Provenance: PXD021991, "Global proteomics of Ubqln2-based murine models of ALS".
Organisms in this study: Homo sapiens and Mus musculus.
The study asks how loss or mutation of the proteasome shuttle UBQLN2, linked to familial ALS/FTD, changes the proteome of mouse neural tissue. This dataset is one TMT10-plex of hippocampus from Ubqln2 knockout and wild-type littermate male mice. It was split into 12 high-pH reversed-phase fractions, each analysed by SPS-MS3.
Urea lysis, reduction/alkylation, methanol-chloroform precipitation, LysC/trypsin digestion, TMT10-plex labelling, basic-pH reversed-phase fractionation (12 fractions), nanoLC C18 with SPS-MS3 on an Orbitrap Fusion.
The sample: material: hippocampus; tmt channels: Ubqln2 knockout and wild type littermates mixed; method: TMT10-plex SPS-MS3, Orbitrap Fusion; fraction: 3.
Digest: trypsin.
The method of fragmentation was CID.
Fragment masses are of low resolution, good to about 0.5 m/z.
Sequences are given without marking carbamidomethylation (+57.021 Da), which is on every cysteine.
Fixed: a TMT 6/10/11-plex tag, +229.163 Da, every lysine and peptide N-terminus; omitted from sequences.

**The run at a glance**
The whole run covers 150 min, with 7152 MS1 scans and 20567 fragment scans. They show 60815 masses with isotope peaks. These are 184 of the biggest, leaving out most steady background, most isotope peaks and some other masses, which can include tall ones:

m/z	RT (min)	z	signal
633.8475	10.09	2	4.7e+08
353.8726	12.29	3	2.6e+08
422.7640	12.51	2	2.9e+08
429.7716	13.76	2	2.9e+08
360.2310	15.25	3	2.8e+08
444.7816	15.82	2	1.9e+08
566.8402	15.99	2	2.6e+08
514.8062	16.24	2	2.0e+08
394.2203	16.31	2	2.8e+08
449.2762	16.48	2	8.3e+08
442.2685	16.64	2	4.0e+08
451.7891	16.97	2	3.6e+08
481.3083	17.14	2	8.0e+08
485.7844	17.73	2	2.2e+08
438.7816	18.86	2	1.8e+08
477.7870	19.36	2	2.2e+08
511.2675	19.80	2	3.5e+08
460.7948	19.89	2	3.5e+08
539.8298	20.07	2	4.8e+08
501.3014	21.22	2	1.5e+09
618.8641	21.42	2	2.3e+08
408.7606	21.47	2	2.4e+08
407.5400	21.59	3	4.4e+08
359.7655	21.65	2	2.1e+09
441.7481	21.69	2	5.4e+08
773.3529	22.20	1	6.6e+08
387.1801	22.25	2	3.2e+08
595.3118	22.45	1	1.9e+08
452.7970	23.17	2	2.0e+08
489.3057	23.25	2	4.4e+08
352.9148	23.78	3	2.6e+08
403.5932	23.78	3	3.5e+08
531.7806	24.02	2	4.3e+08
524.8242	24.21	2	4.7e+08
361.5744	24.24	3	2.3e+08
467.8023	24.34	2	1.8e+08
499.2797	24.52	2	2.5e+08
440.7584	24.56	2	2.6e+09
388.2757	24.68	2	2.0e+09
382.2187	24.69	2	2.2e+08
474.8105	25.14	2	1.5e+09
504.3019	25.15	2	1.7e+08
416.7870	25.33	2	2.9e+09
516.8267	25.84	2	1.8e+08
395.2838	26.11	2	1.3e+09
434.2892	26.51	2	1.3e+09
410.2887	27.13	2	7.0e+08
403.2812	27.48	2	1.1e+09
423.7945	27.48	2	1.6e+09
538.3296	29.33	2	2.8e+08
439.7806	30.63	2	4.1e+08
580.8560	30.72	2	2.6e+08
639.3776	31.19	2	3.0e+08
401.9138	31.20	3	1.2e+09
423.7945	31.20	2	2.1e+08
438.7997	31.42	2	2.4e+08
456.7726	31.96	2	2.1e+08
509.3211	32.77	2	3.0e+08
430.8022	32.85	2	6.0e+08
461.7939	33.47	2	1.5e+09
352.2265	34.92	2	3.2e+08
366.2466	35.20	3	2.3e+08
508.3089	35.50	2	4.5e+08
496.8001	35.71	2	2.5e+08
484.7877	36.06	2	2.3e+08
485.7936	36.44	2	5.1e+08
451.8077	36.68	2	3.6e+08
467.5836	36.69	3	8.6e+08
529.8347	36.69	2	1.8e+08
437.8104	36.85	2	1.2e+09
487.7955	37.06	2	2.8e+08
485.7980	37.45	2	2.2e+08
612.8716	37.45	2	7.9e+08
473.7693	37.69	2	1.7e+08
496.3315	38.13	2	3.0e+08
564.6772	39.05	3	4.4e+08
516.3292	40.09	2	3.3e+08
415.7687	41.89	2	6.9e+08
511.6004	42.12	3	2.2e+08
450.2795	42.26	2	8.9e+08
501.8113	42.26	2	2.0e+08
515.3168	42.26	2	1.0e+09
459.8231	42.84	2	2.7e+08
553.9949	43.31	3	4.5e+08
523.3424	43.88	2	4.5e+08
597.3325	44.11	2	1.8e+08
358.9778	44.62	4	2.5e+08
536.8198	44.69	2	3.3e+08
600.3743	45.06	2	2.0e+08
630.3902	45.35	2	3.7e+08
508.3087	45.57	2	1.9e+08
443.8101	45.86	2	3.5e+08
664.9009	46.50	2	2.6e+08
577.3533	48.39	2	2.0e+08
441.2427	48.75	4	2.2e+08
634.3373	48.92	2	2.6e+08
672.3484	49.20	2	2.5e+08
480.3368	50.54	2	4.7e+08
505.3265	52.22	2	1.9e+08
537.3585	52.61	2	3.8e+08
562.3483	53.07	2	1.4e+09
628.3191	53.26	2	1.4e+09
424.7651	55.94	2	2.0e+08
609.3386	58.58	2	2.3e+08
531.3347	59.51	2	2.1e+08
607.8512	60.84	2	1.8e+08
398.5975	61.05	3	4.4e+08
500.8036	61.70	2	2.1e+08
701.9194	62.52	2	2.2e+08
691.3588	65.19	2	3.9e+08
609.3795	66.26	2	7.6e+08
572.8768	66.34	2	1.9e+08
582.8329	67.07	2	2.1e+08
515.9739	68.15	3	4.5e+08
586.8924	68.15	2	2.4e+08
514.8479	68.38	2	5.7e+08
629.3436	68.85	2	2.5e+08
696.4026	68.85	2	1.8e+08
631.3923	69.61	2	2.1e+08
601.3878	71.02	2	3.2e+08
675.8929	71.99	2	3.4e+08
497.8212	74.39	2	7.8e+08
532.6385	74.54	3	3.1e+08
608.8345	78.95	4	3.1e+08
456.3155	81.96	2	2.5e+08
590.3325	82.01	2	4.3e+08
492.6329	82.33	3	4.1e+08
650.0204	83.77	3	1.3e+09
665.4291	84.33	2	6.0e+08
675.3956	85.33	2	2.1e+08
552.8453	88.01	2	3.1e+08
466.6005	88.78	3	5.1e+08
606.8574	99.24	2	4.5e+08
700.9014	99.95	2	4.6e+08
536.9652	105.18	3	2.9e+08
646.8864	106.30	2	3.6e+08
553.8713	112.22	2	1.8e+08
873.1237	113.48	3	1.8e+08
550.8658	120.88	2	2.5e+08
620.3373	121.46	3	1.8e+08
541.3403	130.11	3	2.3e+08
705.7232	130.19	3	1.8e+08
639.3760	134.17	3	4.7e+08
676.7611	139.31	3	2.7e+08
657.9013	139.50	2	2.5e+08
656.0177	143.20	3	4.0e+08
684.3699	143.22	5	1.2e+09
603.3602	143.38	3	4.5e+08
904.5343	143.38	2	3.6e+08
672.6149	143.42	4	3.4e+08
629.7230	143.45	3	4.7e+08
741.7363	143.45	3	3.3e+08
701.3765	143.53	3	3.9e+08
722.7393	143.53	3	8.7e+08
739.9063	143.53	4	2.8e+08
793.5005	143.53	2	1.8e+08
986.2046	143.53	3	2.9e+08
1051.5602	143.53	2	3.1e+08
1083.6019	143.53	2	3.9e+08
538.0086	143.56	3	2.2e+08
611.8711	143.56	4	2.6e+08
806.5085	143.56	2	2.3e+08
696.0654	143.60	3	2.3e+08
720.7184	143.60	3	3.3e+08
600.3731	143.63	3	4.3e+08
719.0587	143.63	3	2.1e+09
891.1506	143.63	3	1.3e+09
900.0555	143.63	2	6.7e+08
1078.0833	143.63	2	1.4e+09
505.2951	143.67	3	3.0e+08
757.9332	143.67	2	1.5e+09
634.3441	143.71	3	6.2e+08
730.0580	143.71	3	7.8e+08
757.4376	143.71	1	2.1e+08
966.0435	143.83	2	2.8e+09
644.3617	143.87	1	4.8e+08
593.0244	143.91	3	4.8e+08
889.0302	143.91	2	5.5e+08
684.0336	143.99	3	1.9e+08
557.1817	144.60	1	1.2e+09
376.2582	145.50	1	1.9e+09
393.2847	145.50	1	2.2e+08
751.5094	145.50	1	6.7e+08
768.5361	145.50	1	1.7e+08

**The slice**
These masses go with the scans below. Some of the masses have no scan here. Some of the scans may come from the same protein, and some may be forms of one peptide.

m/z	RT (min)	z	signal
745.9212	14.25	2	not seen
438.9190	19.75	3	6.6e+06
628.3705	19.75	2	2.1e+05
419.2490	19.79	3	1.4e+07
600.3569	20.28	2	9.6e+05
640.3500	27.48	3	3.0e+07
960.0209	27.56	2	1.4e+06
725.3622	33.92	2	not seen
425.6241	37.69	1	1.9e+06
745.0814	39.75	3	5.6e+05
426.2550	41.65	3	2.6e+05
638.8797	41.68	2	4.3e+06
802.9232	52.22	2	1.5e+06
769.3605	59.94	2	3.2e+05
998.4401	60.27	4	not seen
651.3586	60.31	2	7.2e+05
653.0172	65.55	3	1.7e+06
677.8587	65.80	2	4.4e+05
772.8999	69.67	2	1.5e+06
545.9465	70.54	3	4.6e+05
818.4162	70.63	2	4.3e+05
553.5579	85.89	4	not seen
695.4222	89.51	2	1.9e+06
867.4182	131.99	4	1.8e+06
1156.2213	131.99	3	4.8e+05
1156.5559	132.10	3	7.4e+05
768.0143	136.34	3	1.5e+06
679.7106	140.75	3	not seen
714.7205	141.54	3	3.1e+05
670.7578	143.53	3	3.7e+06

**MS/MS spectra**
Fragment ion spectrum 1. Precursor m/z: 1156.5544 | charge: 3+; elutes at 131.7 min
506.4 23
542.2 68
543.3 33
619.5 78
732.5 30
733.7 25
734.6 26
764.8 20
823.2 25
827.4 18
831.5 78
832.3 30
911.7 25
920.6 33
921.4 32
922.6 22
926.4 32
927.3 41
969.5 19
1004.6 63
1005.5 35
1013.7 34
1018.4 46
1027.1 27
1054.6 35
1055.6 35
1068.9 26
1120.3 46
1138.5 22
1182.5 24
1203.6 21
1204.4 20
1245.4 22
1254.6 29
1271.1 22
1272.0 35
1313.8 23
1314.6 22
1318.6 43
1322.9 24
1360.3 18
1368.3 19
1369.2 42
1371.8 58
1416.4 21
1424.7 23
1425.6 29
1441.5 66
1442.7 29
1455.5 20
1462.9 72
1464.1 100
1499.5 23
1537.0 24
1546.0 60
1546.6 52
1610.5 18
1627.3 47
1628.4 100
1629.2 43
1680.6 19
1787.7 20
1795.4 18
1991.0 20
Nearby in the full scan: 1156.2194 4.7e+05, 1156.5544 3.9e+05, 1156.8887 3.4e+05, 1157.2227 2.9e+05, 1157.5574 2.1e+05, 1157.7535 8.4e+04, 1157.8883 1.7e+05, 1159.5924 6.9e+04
Assignments:
m/z 619.5: y3
m/z 732.5: y4
m/z 831.5: y5
m/z 1203.6: y9
m/z 920.6: y14++
m/z 1013.7: y16++
m/z 1271.1: y20++
m/z 1462.9: y24++
m/z 542.2: b3
m/z 827.4: b6
m/z 926.4: b7
m/z 1054.6: b8
m/z 1182.5: b9
m/z 1313.8: b10
m/z 1787.7: b14
m/z 1318.6: b22++
m/z 1368.3: b23++
m/z 1546.0: b26++
m/z 1424.7: b24++ or b11-NH3
m/z 543.3: b3 M+1
m/z 832.3: y5 M+1
m/z 1314.6: b10 M+1
Proposed peptides:
  QLAPGMVQQMQSVCSDCNGEGEVINEK with an M+1 precursor | highly likely, 85%
From: DnaJ homolog subfamily A member 2 (Dnaja2, Q9QYJ0)

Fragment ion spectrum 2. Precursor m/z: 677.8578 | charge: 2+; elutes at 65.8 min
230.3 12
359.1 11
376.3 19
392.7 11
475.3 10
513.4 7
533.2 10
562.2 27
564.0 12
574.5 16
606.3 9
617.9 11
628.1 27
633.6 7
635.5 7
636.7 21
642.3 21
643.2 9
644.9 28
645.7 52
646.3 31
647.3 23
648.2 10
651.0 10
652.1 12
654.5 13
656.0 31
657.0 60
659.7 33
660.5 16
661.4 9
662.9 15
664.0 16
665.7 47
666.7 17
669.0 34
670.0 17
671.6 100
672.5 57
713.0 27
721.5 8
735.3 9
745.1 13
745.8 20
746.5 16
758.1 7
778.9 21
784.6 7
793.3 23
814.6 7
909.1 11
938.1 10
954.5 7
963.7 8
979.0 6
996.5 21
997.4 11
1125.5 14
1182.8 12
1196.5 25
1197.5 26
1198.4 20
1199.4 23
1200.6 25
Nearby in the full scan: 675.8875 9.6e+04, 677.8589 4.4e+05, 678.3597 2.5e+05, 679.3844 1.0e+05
Assignments:
m/z 376.3: y1
m/z 562.2: y2
m/z 996.5: y6
m/z 359.1: b1
m/z 533.2: b3
m/z 793.3: b5
m/z 646.3: b4-H2O
m/z 669.0: p-H2O++
m/z 997.4: y6 M+1
Proposed peptides:
  ESSMEWK | more likely than not, 70%
From: Helicase-like transcription factor (Hltf, Q6PCN7), if the peptide is right

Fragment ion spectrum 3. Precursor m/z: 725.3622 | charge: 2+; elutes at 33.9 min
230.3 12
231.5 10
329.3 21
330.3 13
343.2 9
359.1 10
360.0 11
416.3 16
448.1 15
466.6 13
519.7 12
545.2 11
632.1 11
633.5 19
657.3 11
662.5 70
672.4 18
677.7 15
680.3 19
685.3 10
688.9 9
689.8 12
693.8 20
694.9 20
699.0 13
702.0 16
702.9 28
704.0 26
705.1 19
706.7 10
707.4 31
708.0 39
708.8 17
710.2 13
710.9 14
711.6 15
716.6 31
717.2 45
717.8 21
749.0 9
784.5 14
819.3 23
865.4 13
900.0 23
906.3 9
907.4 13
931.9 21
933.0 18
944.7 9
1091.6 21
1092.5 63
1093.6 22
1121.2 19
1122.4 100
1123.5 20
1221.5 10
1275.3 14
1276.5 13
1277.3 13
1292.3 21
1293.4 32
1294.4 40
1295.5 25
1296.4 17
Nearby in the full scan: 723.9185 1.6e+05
Assignments:
m/z 359.1: y3
m/z 906.3: y7
m/z 329.3: b1
m/z 416.3: b2
m/z 1091.6: b7
m/z 716.6: p-H2O++
Proposed peptides:
  VSQCNLCPSR | highly likely, 90%
From: SPATS2-like protein (Spats2l, Q91WJ7)

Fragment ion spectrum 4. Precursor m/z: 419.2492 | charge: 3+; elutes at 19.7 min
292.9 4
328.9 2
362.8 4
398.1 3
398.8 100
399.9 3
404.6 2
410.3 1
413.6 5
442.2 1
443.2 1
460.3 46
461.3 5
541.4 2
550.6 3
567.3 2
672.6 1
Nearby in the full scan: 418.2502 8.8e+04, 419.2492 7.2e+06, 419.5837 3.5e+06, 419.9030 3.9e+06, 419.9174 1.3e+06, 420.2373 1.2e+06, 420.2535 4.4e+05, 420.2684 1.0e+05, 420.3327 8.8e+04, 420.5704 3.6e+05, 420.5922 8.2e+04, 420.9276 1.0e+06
Assignments:
m/z 460.3: y4
m/z 398.8: b5++
m/z 541.4: b8++
m/z 567.3: b3-NH3
m/z 461.3: y4 M+1
Proposed peptides:
  VVRPDPSTR | almost certain, 99%
From: Rho GTPase-activating protein 23 (Arhgap23, Q69ZH9)

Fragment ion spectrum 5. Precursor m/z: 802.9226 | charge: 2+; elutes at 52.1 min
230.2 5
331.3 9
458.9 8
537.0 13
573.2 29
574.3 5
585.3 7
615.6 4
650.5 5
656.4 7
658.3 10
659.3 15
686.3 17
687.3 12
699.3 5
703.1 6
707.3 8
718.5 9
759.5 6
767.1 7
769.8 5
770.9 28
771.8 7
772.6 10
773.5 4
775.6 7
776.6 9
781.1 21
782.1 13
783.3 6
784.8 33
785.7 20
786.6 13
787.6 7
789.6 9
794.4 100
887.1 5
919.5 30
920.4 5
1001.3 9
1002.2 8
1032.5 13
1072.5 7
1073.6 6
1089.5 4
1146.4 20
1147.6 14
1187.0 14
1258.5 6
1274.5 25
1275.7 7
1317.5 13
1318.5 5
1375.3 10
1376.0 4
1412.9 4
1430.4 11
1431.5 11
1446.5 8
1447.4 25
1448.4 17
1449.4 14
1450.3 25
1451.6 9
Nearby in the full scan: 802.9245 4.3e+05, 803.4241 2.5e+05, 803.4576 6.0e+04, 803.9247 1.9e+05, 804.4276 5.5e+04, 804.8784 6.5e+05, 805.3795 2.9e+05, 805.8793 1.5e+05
Assignments:
m/z 919.5: y8
m/z 1032.5: y9
m/z 1146.4: y10
m/z 1274.5: y11
m/z 331.3: b1
m/z 573.2: b3
m/z 686.3: b4
m/z 1001.3: b7
m/z 1072.5: b8
m/z 1317.5: b10
m/z 1430.4: b11
m/z 658.3: a4
m/z 574.3: b3 M+1
m/z 920.4: y8 M+1
m/z 1073.6: b8 M+1
m/z 1147.6: y10 M+1
m/z 1318.5: b10 M+1
m/z 1431.5: b11 M+1
Proposed peptides:
  TQNINSNANMLR | almost certain, 99%
From: Cytoskeleton-associated protein 5 (Ckap5, A2AGT5)

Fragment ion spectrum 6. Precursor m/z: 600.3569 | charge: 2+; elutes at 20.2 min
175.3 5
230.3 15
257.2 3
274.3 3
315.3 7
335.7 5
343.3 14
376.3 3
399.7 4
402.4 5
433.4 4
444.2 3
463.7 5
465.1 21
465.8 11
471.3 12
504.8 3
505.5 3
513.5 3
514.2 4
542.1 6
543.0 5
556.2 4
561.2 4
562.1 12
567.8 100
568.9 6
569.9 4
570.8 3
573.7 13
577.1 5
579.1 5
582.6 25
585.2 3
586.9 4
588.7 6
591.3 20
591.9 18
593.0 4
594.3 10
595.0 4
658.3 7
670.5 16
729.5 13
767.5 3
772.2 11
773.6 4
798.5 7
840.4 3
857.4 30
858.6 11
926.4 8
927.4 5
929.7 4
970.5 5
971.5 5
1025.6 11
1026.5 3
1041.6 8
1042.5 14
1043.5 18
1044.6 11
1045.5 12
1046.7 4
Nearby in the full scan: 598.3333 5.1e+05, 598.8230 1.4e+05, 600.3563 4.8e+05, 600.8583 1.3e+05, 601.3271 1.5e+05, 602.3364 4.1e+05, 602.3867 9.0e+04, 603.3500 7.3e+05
Assignments:
m/z 175.3: y1
m/z 274.3: y2
m/z 402.4: y3
m/z 658.3: y5
m/z 729.5: y6
m/z 857.4: y7
m/z 343.3: b1
m/z 471.3: b2
m/z 670.5: b4
m/z 798.5: b5
m/z 926.4: b6
m/z 1025.6: b7
m/z 257.2: y2-NH3
m/z 840.4: y7-NH3
m/z 315.3: a1
m/z 591.3: p-H2O++
m/z 858.6: y7 M+1
m/z 927.4: b6 M+1
m/z 1026.5: b7 M+1
Proposed peptides:
  IQAQQQVR | almost certain, 99%
From: a variant or close relative of SRC kinase signaling inhibitor 1 (Srcin1, Q9QWI6)

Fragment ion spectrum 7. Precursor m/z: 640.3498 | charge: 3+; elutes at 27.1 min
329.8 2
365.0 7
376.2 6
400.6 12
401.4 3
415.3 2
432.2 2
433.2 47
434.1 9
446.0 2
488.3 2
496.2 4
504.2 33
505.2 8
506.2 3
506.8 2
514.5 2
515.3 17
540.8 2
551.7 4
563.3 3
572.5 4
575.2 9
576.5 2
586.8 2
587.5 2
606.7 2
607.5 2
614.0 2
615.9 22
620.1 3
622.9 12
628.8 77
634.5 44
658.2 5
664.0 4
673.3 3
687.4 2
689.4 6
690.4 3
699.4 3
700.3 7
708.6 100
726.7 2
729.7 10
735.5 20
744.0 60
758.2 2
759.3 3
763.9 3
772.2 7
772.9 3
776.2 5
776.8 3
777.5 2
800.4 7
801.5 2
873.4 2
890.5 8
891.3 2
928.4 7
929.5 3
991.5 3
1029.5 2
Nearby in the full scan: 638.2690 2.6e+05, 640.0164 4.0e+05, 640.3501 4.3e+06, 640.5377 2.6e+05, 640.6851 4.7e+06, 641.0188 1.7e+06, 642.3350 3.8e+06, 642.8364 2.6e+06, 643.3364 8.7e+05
Assignments:
m/z 376.2: y1
m/z 433.2: y2
m/z 504.2: y3
m/z 575.2: y4
m/z 689.4: y5
m/z 776.2: y6
m/z 890.5: y7
m/z 991.5: y8
m/z 496.2: y8++
m/z 800.4: b7
m/z 400.6: b7++
m/z 928.4: b8
m/z 1029.5: b9
m/z 515.3: b9++
m/z 615.9: b11++
m/z 708.6: b13++
m/z 744.0: b14++
m/z 634.5: p-H2O+++
m/z 434.1: y2 M+1
m/z 505.2: y3 M+1
m/z 690.4: y5 M+1
m/z 801.5: b7 M+1
m/z 929.5: b8 M+1
Proposed peptides:
  SAAQAAAQTNSNAAGK | almost certain, 99%
From: SERPINE1 mRNA-binding protein 1 (Serbp1, Q9CY58)

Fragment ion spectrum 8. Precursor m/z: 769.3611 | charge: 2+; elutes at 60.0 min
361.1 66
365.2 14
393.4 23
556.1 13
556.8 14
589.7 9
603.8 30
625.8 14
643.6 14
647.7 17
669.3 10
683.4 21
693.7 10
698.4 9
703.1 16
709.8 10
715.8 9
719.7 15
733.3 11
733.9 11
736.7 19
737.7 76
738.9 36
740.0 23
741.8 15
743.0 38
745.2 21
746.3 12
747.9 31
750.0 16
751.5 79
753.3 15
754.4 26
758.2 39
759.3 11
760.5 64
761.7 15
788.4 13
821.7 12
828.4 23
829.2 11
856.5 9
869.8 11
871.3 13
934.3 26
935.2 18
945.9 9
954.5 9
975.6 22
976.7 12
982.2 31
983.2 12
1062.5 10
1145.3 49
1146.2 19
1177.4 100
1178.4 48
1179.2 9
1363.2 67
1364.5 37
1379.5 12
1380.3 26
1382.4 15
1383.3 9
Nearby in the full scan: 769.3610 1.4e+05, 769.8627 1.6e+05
Assignments:
m/z 361.1: y3
m/z 982.2: y9
m/z 1145.3: y10
m/z 556.1: b2
m/z 828.4: b5
m/z 1062.5: b7
m/z 1177.4: b8
m/z 365.2: a1
m/z 760.5: p-H2O++
m/z 829.2: b5 M+1
m/z 983.2: y9 M+1
m/z 1146.2: y10 M+1
m/z 1178.4: b8 M+1
Proposed peptides:
  YYSNAFSDADR | almost certain, 99%
From: Polyphosphoinositide phosphatase (Fig4, Q91WF7)

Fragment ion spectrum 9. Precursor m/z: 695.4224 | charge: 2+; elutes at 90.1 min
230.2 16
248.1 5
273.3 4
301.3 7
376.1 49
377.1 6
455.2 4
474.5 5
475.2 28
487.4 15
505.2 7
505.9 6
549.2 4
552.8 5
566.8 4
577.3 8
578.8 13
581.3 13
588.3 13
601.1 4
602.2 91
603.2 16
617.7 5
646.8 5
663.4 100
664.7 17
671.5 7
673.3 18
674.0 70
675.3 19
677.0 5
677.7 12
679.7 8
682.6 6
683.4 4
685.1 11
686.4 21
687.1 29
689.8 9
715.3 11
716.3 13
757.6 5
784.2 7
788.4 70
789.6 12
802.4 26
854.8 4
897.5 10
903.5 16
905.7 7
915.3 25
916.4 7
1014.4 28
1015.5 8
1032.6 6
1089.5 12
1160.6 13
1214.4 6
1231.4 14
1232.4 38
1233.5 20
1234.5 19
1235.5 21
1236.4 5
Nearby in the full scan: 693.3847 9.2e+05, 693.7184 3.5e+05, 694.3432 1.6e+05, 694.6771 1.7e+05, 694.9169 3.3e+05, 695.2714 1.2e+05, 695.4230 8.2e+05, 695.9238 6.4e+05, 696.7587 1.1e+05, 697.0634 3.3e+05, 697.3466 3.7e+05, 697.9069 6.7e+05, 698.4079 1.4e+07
Assignments:
m/z 376.1: y1
m/z 475.2: y2
m/z 588.3: y3
m/z 675.3: y4
m/z 788.4: y5
m/z 903.5: y6
m/z 1032.6: y7
m/z 1089.5: y8
m/z 602.2: b4
m/z 715.3: b5
m/z 802.4: b6
m/z 915.3: b7
m/z 1014.4: b8
m/z 784.2: b6-H2O
m/z 686.4: p-H2O++
m/z 377.1: y1 M+1
m/z 603.2: b4 M+1
m/z 789.6: y5 M+1
m/z 916.4: b7 M+1
Proposed peptides:
  AGEDLSIVK | almost certain, 99%
From: Zinc finger ZZ-type and EF-hand domain-containing protein 1 (Zzef1, Q5SSH7)

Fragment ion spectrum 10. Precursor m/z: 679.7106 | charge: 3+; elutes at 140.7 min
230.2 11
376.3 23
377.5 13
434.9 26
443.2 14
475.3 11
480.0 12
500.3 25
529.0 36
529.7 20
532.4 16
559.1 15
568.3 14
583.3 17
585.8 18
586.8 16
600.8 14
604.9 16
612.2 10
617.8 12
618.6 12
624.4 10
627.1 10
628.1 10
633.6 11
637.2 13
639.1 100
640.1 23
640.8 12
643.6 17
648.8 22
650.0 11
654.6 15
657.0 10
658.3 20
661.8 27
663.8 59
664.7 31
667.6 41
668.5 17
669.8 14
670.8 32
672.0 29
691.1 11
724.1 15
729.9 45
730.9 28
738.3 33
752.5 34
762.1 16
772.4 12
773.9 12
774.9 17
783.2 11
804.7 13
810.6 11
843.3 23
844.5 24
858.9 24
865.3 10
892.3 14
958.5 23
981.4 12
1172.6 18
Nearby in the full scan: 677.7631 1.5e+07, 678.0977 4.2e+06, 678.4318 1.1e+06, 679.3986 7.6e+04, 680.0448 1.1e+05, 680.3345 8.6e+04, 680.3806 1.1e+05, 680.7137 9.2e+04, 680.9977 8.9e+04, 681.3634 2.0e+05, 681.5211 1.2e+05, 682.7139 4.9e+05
Assignments:
m/z 639.1: y5
m/z 752.5: y6
m/z 865.3: y7
m/z 654.6: y11++
m/z 843.3: b6
m/z 958.5: b7
m/z 529.0: b8++
m/z 1172.6: b9
m/z 643.6: b10++
m/z 738.3: y13-H2O++
m/z 691.1: b11-H2O++
m/z 640.1: y5 M+1
Proposed peptides:
  QVSSVIDVDLLPETHR | highly likely, 90%
From: Partitioning defective 6 homolog alpha (Pard6a, Q9Z101)

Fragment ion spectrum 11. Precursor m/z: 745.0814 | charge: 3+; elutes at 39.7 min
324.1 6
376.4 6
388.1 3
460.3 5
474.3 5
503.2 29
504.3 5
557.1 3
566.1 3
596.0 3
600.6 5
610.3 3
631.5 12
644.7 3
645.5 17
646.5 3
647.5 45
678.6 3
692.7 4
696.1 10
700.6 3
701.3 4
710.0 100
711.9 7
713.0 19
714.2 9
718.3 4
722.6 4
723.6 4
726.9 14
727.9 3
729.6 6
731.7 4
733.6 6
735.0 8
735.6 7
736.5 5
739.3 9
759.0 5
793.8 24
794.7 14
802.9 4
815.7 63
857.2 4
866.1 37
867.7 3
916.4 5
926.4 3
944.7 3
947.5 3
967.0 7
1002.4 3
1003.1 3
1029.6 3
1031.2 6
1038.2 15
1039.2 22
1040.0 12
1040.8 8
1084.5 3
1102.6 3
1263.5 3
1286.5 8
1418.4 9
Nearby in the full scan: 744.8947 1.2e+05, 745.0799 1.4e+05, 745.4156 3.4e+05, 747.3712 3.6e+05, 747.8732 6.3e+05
Assignments:
m/z 376.4: y1
m/z 647.5: y4
m/z 718.3: y5
m/z 815.7: y6
m/z 1102.6: y9
m/z 1286.5: y11
m/z 866.1: y13++
m/z 967.0: y15++
m/z 388.1: b2
m/z 503.2: b3
m/z 947.5: b5
m/z 474.3: b5++
m/z 645.5: b9++
m/z 710.0: b10++
m/z 793.8: b12++
m/z 926.4: y7-H2O
m/z 739.3: p-H2O+++
m/z 504.3: b3 M+1
Proposed peptides:
  ASDSKPSSAEPAPSSK | almost certain, 99%
From: Brain acid soluble protein 1 (Basp1, Q91XV3)

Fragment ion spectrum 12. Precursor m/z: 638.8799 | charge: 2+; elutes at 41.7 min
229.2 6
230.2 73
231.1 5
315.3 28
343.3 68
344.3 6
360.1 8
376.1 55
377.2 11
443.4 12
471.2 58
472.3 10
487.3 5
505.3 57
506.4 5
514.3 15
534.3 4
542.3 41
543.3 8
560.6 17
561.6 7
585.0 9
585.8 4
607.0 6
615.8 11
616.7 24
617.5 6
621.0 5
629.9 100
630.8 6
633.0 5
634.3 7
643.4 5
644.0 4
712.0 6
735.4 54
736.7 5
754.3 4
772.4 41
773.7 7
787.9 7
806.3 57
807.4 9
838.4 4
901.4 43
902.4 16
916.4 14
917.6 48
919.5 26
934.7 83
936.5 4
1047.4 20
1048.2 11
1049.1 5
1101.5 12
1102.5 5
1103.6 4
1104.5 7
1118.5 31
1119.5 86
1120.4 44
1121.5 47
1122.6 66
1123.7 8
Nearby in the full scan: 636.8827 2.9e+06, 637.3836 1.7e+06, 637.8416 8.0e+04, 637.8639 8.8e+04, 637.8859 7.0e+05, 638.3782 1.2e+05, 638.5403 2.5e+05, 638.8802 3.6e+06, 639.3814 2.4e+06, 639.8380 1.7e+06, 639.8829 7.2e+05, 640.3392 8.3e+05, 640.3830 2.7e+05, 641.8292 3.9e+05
Assignments:
m/z 376.1: y1
m/z 505.3: y2
m/z 634.3: y3
m/z 735.4: y4
m/z 806.3: y5
m/z 934.7: y6
m/z 343.3: b1
m/z 471.2: b2
m/z 542.3: b3
m/z 643.4: b4
m/z 772.4: b5
m/z 901.4: b6
m/z 487.3: y2-H2O
m/z 916.4: y6-H2O
m/z 754.3: b5-H2O
m/z 315.3: a1
m/z 443.4: a2
m/z 514.3: a3
m/z 629.9: p-H2O++
m/z 377.2: y1 M+1
m/z 472.3: b2 M+1
m/z 506.4: y2 M+1
m/z 543.3: b3 M+1
m/z 807.4: y5 M+1
m/z 902.4: b6 M+1
Proposed peptides:
  LQATEEK | almost certain, 99%
From: Adenylate cyclase type 5 (Adcy5, P84309) (or a close relative)

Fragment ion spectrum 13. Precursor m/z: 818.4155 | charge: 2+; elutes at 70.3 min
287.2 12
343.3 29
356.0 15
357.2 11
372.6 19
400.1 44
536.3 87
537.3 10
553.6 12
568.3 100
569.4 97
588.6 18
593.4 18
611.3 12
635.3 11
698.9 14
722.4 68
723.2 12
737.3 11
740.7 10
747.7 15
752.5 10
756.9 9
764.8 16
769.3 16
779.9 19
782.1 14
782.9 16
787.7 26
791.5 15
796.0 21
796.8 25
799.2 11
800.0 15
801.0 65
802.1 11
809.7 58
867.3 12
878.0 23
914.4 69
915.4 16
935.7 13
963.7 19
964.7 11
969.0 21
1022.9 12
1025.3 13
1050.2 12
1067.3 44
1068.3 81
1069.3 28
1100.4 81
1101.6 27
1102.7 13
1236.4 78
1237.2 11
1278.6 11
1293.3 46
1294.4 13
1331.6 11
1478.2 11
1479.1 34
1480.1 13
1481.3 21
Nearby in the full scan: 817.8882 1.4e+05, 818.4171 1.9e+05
Assignments:
m/z 536.3: y2
m/z 722.4: y4
m/z 1025.3: y7
m/z 1236.4: y9
m/z 287.2: b1
m/z 400.1: b2
m/z 611.3: b4
m/z 799.2: b6
m/z 914.4: b7
m/z 1100.4: b9
m/z 1331.6: y10-H2O
m/z 593.4: b4-H2O
m/z 809.7: p-H2O++
m/z 537.3: y2 M+1
m/z 723.2: y4 M+1
m/z 915.4: b7 M+1
m/z 1101.6: b9 M+1
Proposed peptides:
  GLPNGMDADCK | highly likely, 95%
From: Pumilio homolog 2 (Pum2, Q80U58)

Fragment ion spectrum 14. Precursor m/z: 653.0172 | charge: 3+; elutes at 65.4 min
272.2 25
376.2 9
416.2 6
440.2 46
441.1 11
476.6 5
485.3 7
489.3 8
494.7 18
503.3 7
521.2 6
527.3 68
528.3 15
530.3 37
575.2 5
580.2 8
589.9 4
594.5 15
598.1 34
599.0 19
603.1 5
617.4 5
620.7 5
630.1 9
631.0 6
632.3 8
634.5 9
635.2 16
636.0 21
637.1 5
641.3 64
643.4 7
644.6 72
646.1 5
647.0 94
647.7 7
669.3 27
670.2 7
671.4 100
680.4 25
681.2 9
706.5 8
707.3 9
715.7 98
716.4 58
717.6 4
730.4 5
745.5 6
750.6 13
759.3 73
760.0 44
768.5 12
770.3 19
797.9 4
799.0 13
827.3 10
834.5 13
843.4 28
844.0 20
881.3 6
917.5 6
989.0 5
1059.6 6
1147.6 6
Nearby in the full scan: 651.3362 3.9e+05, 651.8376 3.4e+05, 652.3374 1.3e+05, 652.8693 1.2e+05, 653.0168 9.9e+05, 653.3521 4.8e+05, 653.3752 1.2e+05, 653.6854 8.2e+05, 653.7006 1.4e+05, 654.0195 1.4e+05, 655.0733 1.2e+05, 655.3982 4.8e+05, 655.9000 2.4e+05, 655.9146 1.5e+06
Assignments:
m/z 272.2: y2
m/z 440.2: y4
m/z 527.3: y5
m/z 598.1: y6
m/z 669.3: y7
m/z 770.3: y8
m/z 416.2: b2
m/z 503.3: b3
m/z 917.5: b7
m/z 494.7: b8++
m/z 1059.6: b9
m/z 530.3: b9++
m/z 594.5: b10++
m/z 644.6: b11++
m/z 680.4: b12++
m/z 715.7: b13++
m/z 759.3: b14++
m/z 843.4: b16++
m/z 580.2: y6-H2O
m/z 636.0: b11-H2O++
m/z 671.4: b12-H2O++
m/z 799.0: b15-H2O++
m/z 834.5: b16-H2O++
m/z 647.0: p-H2O+++
m/z 441.1: y4 M+1
m/z 528.3: y5 M+1
Proposed peptides:
  SVSPPGYAAQTAASPAPR | almost certain, 99%
From: Adenylate cyclase type 5 (Adcy5, P84309)

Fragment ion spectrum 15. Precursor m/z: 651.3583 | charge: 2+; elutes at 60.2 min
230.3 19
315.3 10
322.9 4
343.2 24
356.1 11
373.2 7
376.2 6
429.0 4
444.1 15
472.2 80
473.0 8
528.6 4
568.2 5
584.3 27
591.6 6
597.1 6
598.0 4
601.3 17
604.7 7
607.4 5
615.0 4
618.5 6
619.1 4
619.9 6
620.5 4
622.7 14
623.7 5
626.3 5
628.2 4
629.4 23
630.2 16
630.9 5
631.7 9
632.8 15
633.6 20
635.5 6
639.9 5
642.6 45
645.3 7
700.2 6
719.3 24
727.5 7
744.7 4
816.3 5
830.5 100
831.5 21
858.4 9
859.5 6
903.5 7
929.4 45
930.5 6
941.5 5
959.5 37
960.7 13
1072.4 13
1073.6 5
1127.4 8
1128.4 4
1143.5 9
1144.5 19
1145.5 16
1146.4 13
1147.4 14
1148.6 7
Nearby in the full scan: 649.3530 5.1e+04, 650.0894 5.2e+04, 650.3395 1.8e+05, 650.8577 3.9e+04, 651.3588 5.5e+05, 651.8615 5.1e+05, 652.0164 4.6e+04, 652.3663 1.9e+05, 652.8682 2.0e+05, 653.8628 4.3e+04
Assignments:
m/z 373.2: y3
m/z 444.1: y4
m/z 830.5: y8
m/z 959.5: y9
m/z 343.2: b1
m/z 472.2: b2
m/z 626.3: b4
m/z 727.5: b5
m/z 858.4: b6
m/z 929.4: b7
m/z 1127.4: b9
m/z 356.1: y3-NH3
m/z 941.5: y9-H2O
m/z 315.3: a1
m/z 642.6: p-H2O++
m/z 473.0: b2 M+1
m/z 831.5: y8 M+1
m/z 930.5: b7 M+1
m/z 1128.4: b9 M+1
Proposed peptides:
  LEPGTMAPTR | almost certain, 99%
From: Isoform 2 of Triosephosphate isomerase (Tpi1, P17751-2)

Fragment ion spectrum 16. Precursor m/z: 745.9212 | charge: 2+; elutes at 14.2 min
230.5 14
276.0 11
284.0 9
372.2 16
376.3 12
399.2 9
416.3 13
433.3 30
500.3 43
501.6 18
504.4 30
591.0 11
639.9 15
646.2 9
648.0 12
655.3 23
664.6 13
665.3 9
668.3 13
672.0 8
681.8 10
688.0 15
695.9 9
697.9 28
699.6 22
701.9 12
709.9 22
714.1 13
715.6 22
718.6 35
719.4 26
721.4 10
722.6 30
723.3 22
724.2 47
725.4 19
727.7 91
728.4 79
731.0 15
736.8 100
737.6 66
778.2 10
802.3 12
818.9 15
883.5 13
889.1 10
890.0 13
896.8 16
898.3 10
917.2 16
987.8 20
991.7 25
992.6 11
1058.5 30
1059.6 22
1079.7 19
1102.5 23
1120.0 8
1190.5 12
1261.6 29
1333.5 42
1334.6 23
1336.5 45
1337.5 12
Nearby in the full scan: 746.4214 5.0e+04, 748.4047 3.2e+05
Against scan 7, this peptide measures about 428.20 Da lighter. Shared peaks include scan 7's y1, y2, y3 and y8. Moved by the same mass: that scan's b7 to 372.2 (b2 here), b8 to 500.3 (b3 here).
Assignments:
m/z 376.3: y1
m/z 433.3: y2
m/z 504.4: y3
m/z 991.7: y8
m/z 1190.5: y10
m/z 372.2: b2
m/z 500.3: b3
m/z 802.3: b6
m/z 1058.5: b9
m/z 416.3: y2-NH3
m/z 898.3: b7-H2O
m/z 736.8: p-H2O++
m/z 992.6: y8 M+1
m/z 1059.6: b9 M+1
Proposed peptides:
  AAQTNSNAAGK | almost certain, 99%
From: SERPINE1 mRNA-binding protein 1 (Serbp1, Q9CY58)

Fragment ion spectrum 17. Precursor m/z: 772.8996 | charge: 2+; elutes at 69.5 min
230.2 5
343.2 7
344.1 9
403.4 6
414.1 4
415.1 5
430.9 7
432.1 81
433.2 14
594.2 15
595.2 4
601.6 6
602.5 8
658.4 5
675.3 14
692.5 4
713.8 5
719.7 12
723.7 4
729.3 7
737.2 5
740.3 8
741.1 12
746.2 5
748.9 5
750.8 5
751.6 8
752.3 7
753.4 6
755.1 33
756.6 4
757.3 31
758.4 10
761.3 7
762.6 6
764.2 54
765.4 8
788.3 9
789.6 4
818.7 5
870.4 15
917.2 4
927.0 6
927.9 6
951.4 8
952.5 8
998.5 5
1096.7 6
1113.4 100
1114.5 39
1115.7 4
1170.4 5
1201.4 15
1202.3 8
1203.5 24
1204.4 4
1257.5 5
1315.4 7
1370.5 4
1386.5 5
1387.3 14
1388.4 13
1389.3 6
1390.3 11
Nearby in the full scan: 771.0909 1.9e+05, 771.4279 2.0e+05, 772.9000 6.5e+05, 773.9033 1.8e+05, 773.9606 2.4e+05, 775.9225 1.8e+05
Assignments:
m/z 432.1: y4
m/z 675.3: y7
m/z 788.3: y8
m/z 951.4: y9
m/z 1114.5: y10
m/z 1201.4: y11
m/z 344.1: b1
m/z 594.2: b3
m/z 757.3: b4
m/z 870.4: b5
m/z 998.5: b7
m/z 1113.4: b8
m/z 1170.4: b9
m/z 1257.5: b10
m/z 1370.5: b11
m/z 415.1: y4-NH3
m/z 740.3: b4-NH3
m/z 729.3: a4
m/z 764.2: p-H2O++
m/z 433.2: y4 M+1
m/z 595.2: b3 M+1
m/z 758.4: b4 M+1
m/z 1115.7: y10 M+1
m/z 1202.3: y11 M+1
Proposed peptides:
  NSYYIGADGSLR | almost certain, 99%
From: Teneurin-4 (Tenm4, Q3UHK6)

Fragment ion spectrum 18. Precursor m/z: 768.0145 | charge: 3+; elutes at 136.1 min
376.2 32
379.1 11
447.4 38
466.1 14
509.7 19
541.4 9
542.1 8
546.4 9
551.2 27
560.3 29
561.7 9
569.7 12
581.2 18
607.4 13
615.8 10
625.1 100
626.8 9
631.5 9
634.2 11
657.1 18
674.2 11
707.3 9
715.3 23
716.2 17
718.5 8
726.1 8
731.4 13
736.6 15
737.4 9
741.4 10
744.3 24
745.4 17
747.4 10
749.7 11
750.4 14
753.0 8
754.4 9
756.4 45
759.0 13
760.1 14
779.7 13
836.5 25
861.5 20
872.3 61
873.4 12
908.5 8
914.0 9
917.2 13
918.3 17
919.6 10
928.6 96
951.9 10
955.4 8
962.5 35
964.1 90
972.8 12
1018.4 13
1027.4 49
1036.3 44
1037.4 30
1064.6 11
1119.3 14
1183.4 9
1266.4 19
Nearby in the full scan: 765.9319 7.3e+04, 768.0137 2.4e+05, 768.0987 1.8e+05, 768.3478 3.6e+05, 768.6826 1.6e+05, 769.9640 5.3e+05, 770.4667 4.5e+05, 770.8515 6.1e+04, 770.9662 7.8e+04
Assignments:
m/z 379.1: y3
m/z 466.1: y4
m/z 581.2: y5
m/z 744.3: y6
m/z 1183.4: y9
m/z 872.3: y14++
m/z 674.2: b4
m/z 731.4: b5
m/z 917.2: b6
m/z 1018.4: b7
m/z 1119.3: b8
m/z 715.3: b10++
m/z 779.7: b11++
m/z 861.5: b12++
m/z 962.5: b14++
m/z 1064.6: b16++
m/z 625.1: b9-H2O++
m/z 560.3: b3 or b8++
m/z 1036.3: y8 or b15++
Proposed peptides:
  SNENGWTTFYEYDSFGR | almost certain, 99%
From: Teneurin-4 (Tenm4, Q3UHK6)

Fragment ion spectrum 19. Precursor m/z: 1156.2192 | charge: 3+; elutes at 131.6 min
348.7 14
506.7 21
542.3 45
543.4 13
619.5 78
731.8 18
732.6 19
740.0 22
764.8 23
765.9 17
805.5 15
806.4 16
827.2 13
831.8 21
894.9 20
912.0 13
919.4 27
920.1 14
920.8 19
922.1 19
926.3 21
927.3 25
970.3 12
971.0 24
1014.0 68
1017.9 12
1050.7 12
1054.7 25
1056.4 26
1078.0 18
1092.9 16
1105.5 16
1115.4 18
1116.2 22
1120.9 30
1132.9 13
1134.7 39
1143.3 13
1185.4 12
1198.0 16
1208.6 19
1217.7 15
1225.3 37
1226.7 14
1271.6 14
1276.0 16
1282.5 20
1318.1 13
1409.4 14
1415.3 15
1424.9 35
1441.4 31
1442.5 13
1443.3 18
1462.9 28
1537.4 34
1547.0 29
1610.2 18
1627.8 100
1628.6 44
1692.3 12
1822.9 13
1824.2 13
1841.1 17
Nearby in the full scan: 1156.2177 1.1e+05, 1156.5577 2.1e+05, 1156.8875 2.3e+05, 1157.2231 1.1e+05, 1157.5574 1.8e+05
Assignments:
m/z 619.5: y3
m/z 732.6: y4
m/z 920.8: y14++
m/z 970.3: y15++
m/z 1143.3: y18++
m/z 542.3: b3
m/z 926.3: b7
m/z 1054.7: b8
m/z 1627.8: b13
m/z 894.9: b14++
m/z 1132.9: b18++
m/z 1225.3: b20++
m/z 1424.9: b24++
m/z 1198.0: y19-H2O++
m/z 805.5: b13-H2O++
m/z 1537.4: b26-H2O++
m/z 543.4: b3 M+1
m/z 1628.6: b13 M+1
Proposed peptides:
  QLAPGMVQQMQSVCSDCNGEGEVINEK | almost certain, 99%
From: DnaJ homolog subfamily A member 2 (Dnaja2, Q9QYJ0)

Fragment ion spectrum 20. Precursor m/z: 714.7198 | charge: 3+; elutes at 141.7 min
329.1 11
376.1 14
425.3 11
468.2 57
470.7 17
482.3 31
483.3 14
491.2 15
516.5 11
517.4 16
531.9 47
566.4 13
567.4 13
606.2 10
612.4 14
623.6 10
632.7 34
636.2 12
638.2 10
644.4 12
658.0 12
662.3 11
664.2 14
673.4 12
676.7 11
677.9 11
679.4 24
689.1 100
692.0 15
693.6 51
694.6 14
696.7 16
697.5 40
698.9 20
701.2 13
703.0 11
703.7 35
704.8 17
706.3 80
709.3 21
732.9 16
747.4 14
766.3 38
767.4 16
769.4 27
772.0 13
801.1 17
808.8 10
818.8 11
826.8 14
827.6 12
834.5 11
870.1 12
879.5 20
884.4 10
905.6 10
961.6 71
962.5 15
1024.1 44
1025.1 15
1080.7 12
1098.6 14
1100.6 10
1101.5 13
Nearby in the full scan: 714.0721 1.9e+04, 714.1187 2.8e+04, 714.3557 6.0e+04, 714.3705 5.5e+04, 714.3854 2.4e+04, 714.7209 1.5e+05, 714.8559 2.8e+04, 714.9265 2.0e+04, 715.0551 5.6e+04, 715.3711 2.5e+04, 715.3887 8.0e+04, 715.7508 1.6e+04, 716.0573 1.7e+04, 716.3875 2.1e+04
Assignments:
m/z 376.1: y1
m/z 491.2: y2
m/z 606.2: y3
m/z 766.3: y4
m/z 879.5: y5
m/z 1080.7: y7
m/z 482.3: b7++
m/z 531.9: b8++
m/z 632.7: b10++
m/z 689.1: b11++
m/z 826.8: b13++
m/z 767.4: y4 M+1
Proposed peptides:
  IHMPAALVSNLCDDK | almost certain, 99%
From: Choline dehydrogenase, mitochondrial (Chdh, Q8BJ64)

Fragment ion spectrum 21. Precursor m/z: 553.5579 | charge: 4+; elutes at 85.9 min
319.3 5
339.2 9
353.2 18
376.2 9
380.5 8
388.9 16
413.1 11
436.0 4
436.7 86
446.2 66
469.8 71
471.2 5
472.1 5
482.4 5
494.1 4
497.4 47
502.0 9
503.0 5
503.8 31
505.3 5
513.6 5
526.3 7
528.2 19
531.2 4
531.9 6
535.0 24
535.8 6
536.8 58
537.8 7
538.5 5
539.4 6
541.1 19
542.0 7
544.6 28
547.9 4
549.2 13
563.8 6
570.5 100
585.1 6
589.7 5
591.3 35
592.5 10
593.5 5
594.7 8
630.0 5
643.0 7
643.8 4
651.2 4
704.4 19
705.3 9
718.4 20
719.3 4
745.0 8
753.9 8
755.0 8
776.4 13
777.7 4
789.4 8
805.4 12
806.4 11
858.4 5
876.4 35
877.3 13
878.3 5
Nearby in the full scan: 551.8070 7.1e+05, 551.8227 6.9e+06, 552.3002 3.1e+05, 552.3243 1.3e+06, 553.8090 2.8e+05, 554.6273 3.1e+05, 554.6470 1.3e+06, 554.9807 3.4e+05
Assignments:
m/z 591.3: y5
m/z 704.4: y6
m/z 805.4: y7
m/z 876.4: y8
m/z 536.8: y10++
m/z 718.4: y13++
m/z 753.9: y14++
m/z 471.2: b2
m/z 776.4: b5
m/z 388.9: b5++
m/z 502.0: b7++
m/z 570.5: b8++
m/z 413.1: b9+++
m/z 446.2: b10+++
m/z 469.8: b11+++
m/z 541.1: b13+++
m/z 858.4: y8-H2O
m/z 353.2: b4++ or y6++
m/z 592.5: y5 M+1
m/z 877.3: y8 M+1
Proposed peptides:
  QLPHAPEHPVATLSTVER | almost certain, 99%
From: Protein sidekick-2 (Sdk2, Q6V4S5)

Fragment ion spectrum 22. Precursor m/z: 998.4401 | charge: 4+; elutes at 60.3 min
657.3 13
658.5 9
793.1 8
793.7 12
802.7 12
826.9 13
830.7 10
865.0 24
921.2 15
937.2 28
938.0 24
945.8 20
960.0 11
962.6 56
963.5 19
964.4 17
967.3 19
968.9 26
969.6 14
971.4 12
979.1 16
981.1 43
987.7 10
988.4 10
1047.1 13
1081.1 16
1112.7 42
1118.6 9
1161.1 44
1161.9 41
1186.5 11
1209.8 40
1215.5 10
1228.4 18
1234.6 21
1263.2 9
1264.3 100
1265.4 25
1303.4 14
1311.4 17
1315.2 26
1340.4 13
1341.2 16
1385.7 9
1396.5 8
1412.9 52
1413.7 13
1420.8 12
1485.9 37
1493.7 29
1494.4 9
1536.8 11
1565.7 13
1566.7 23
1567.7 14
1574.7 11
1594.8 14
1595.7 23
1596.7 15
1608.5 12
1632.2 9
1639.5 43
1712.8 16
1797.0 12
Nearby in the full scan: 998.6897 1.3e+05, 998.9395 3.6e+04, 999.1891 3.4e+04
Assignments: none made
Proposed peptides: unassigned

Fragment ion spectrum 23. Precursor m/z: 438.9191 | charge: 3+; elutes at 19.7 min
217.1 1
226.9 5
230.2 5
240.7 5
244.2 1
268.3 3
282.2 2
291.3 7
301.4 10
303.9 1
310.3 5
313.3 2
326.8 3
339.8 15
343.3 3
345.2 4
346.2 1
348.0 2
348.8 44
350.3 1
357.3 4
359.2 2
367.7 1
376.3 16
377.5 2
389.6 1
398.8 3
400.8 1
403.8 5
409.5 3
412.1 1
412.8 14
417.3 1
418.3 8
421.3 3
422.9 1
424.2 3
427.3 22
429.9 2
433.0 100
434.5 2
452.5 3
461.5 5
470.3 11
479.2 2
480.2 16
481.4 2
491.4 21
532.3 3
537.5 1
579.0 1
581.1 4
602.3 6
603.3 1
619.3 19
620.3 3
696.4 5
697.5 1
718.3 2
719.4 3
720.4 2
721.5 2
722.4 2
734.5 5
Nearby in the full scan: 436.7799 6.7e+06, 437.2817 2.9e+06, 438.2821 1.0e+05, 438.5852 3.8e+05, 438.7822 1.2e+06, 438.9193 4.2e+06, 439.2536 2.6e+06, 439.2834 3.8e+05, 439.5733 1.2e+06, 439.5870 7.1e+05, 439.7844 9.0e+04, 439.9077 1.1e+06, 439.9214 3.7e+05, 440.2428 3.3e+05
Assignments:
m/z 376.3: y1
m/z 491.4: y2
m/z 619.3: y3
m/z 734.5: y4
m/z 418.3: y5++
m/z 343.3: b1
m/z 480.2: b2
m/z 696.4: b4
m/z 348.8: b4++
m/z 412.8: b5++
m/z 470.3: b6++
m/z 339.8: b4-H2O++
m/z 433.0: p-H2O+++
m/z 481.4: b2 M+1
m/z 620.3: y3 M+1
m/z 697.5: b4 M+1
Proposed peptides:
  LHTDQDK | almost certain, 99%
From: Cadherin-9 (Cdh9, P70407)

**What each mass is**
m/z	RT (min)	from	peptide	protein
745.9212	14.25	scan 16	AAQTNSNAAGK	Serbp1
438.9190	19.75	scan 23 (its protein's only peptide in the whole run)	LHTDQDK	Cdh9 (rests on one peptide)
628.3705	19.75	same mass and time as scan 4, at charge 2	VVRPDPSTR	Arhgap23
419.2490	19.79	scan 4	VVRPDPSTR	Arhgap23
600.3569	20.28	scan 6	IQAQQQVR	a variant or close relative of Srcin1
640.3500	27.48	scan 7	SAAQAAAQTNSNAAGK	Serbp1
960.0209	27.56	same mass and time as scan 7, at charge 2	SAAQAAAQTNSNAAGK	Serbp1
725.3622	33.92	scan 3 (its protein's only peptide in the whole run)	VSQCNLCPSR	Spats2l (rests on one peptide)
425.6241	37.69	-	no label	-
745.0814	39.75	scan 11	ASDSKPSSAEPAPSSK	Basp1
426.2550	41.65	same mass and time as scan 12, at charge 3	LQATEEK	Adcy5 (or a close relative)
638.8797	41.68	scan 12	LQATEEK	Adcy5 (or a close relative)
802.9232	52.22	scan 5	TQNINSNANMLR	Ckap5
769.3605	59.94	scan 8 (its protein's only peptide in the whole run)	YYSNAFSDADR	Fig4 (rests on one peptide)
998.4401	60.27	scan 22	no label	-
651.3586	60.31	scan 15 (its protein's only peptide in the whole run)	LEPGTMAPTR	Tpi1 (rests on one peptide)
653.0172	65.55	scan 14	SVSPPGYAAQTAASPAPR	Adcy5
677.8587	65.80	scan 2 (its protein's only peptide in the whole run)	ESSMEWK (uncertain)	Hltf, if the peptide is right (rests on one peptide)
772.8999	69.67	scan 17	NSYYIGADGSLR	Tenm4
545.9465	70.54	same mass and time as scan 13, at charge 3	GLPNGMDADCK	Pum2
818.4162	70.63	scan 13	GLPNGMDADCK	Pum2
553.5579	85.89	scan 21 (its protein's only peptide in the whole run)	QLPHAPEHPVATLSTVER	Sdk2 (rests on one peptide)
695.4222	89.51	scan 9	AGEDLSIVK	Zzef1
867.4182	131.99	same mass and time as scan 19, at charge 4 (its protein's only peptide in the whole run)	QLAPGMVQQMQSVCSDCNGEGEVINEK	Dnaja2 (rests on one peptide)
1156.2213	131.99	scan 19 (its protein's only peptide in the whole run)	QLAPGMVQQMQSVCSDCNGEGEVINEK	Dnaja2 (rests on one peptide)
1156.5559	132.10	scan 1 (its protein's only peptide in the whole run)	QLAPGMVQQMQSVCSDCNGEGEVINEK with an M+1 precursor	Dnaja2 (rests on one peptide)
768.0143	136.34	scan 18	SNENGWTTFYEYDSFGR	Tenm4
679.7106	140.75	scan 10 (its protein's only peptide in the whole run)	QVSSVIDVDLLPETHR	Pard6a (rests on one peptide)
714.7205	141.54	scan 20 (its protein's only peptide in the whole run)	IHMPAALVSNLCDDK	Chdh (rests on one peptide)
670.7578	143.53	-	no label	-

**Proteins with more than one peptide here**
- Scans 7 and 16: 2 peptides of SERPINE1 mRNA-binding protein 1 (Serbp1, Q9CY58). These scans cover residues 53-68 of its 407 residues.
- Scans 12 and 14: 2 peptides of Adenylate cyclase type 5 (Adcy5, P84309). These scans cover residues 6-23 and 1021-1027 of its 1262 residues. 1 of the peptides could also come from a close relative.
- Scans 17 and 18: 2 peptides of Teneurin-4 (Tenm4, Q3UHK6). These scans cover residues 1688-1704 and 1760-1771 of its 2771 residues.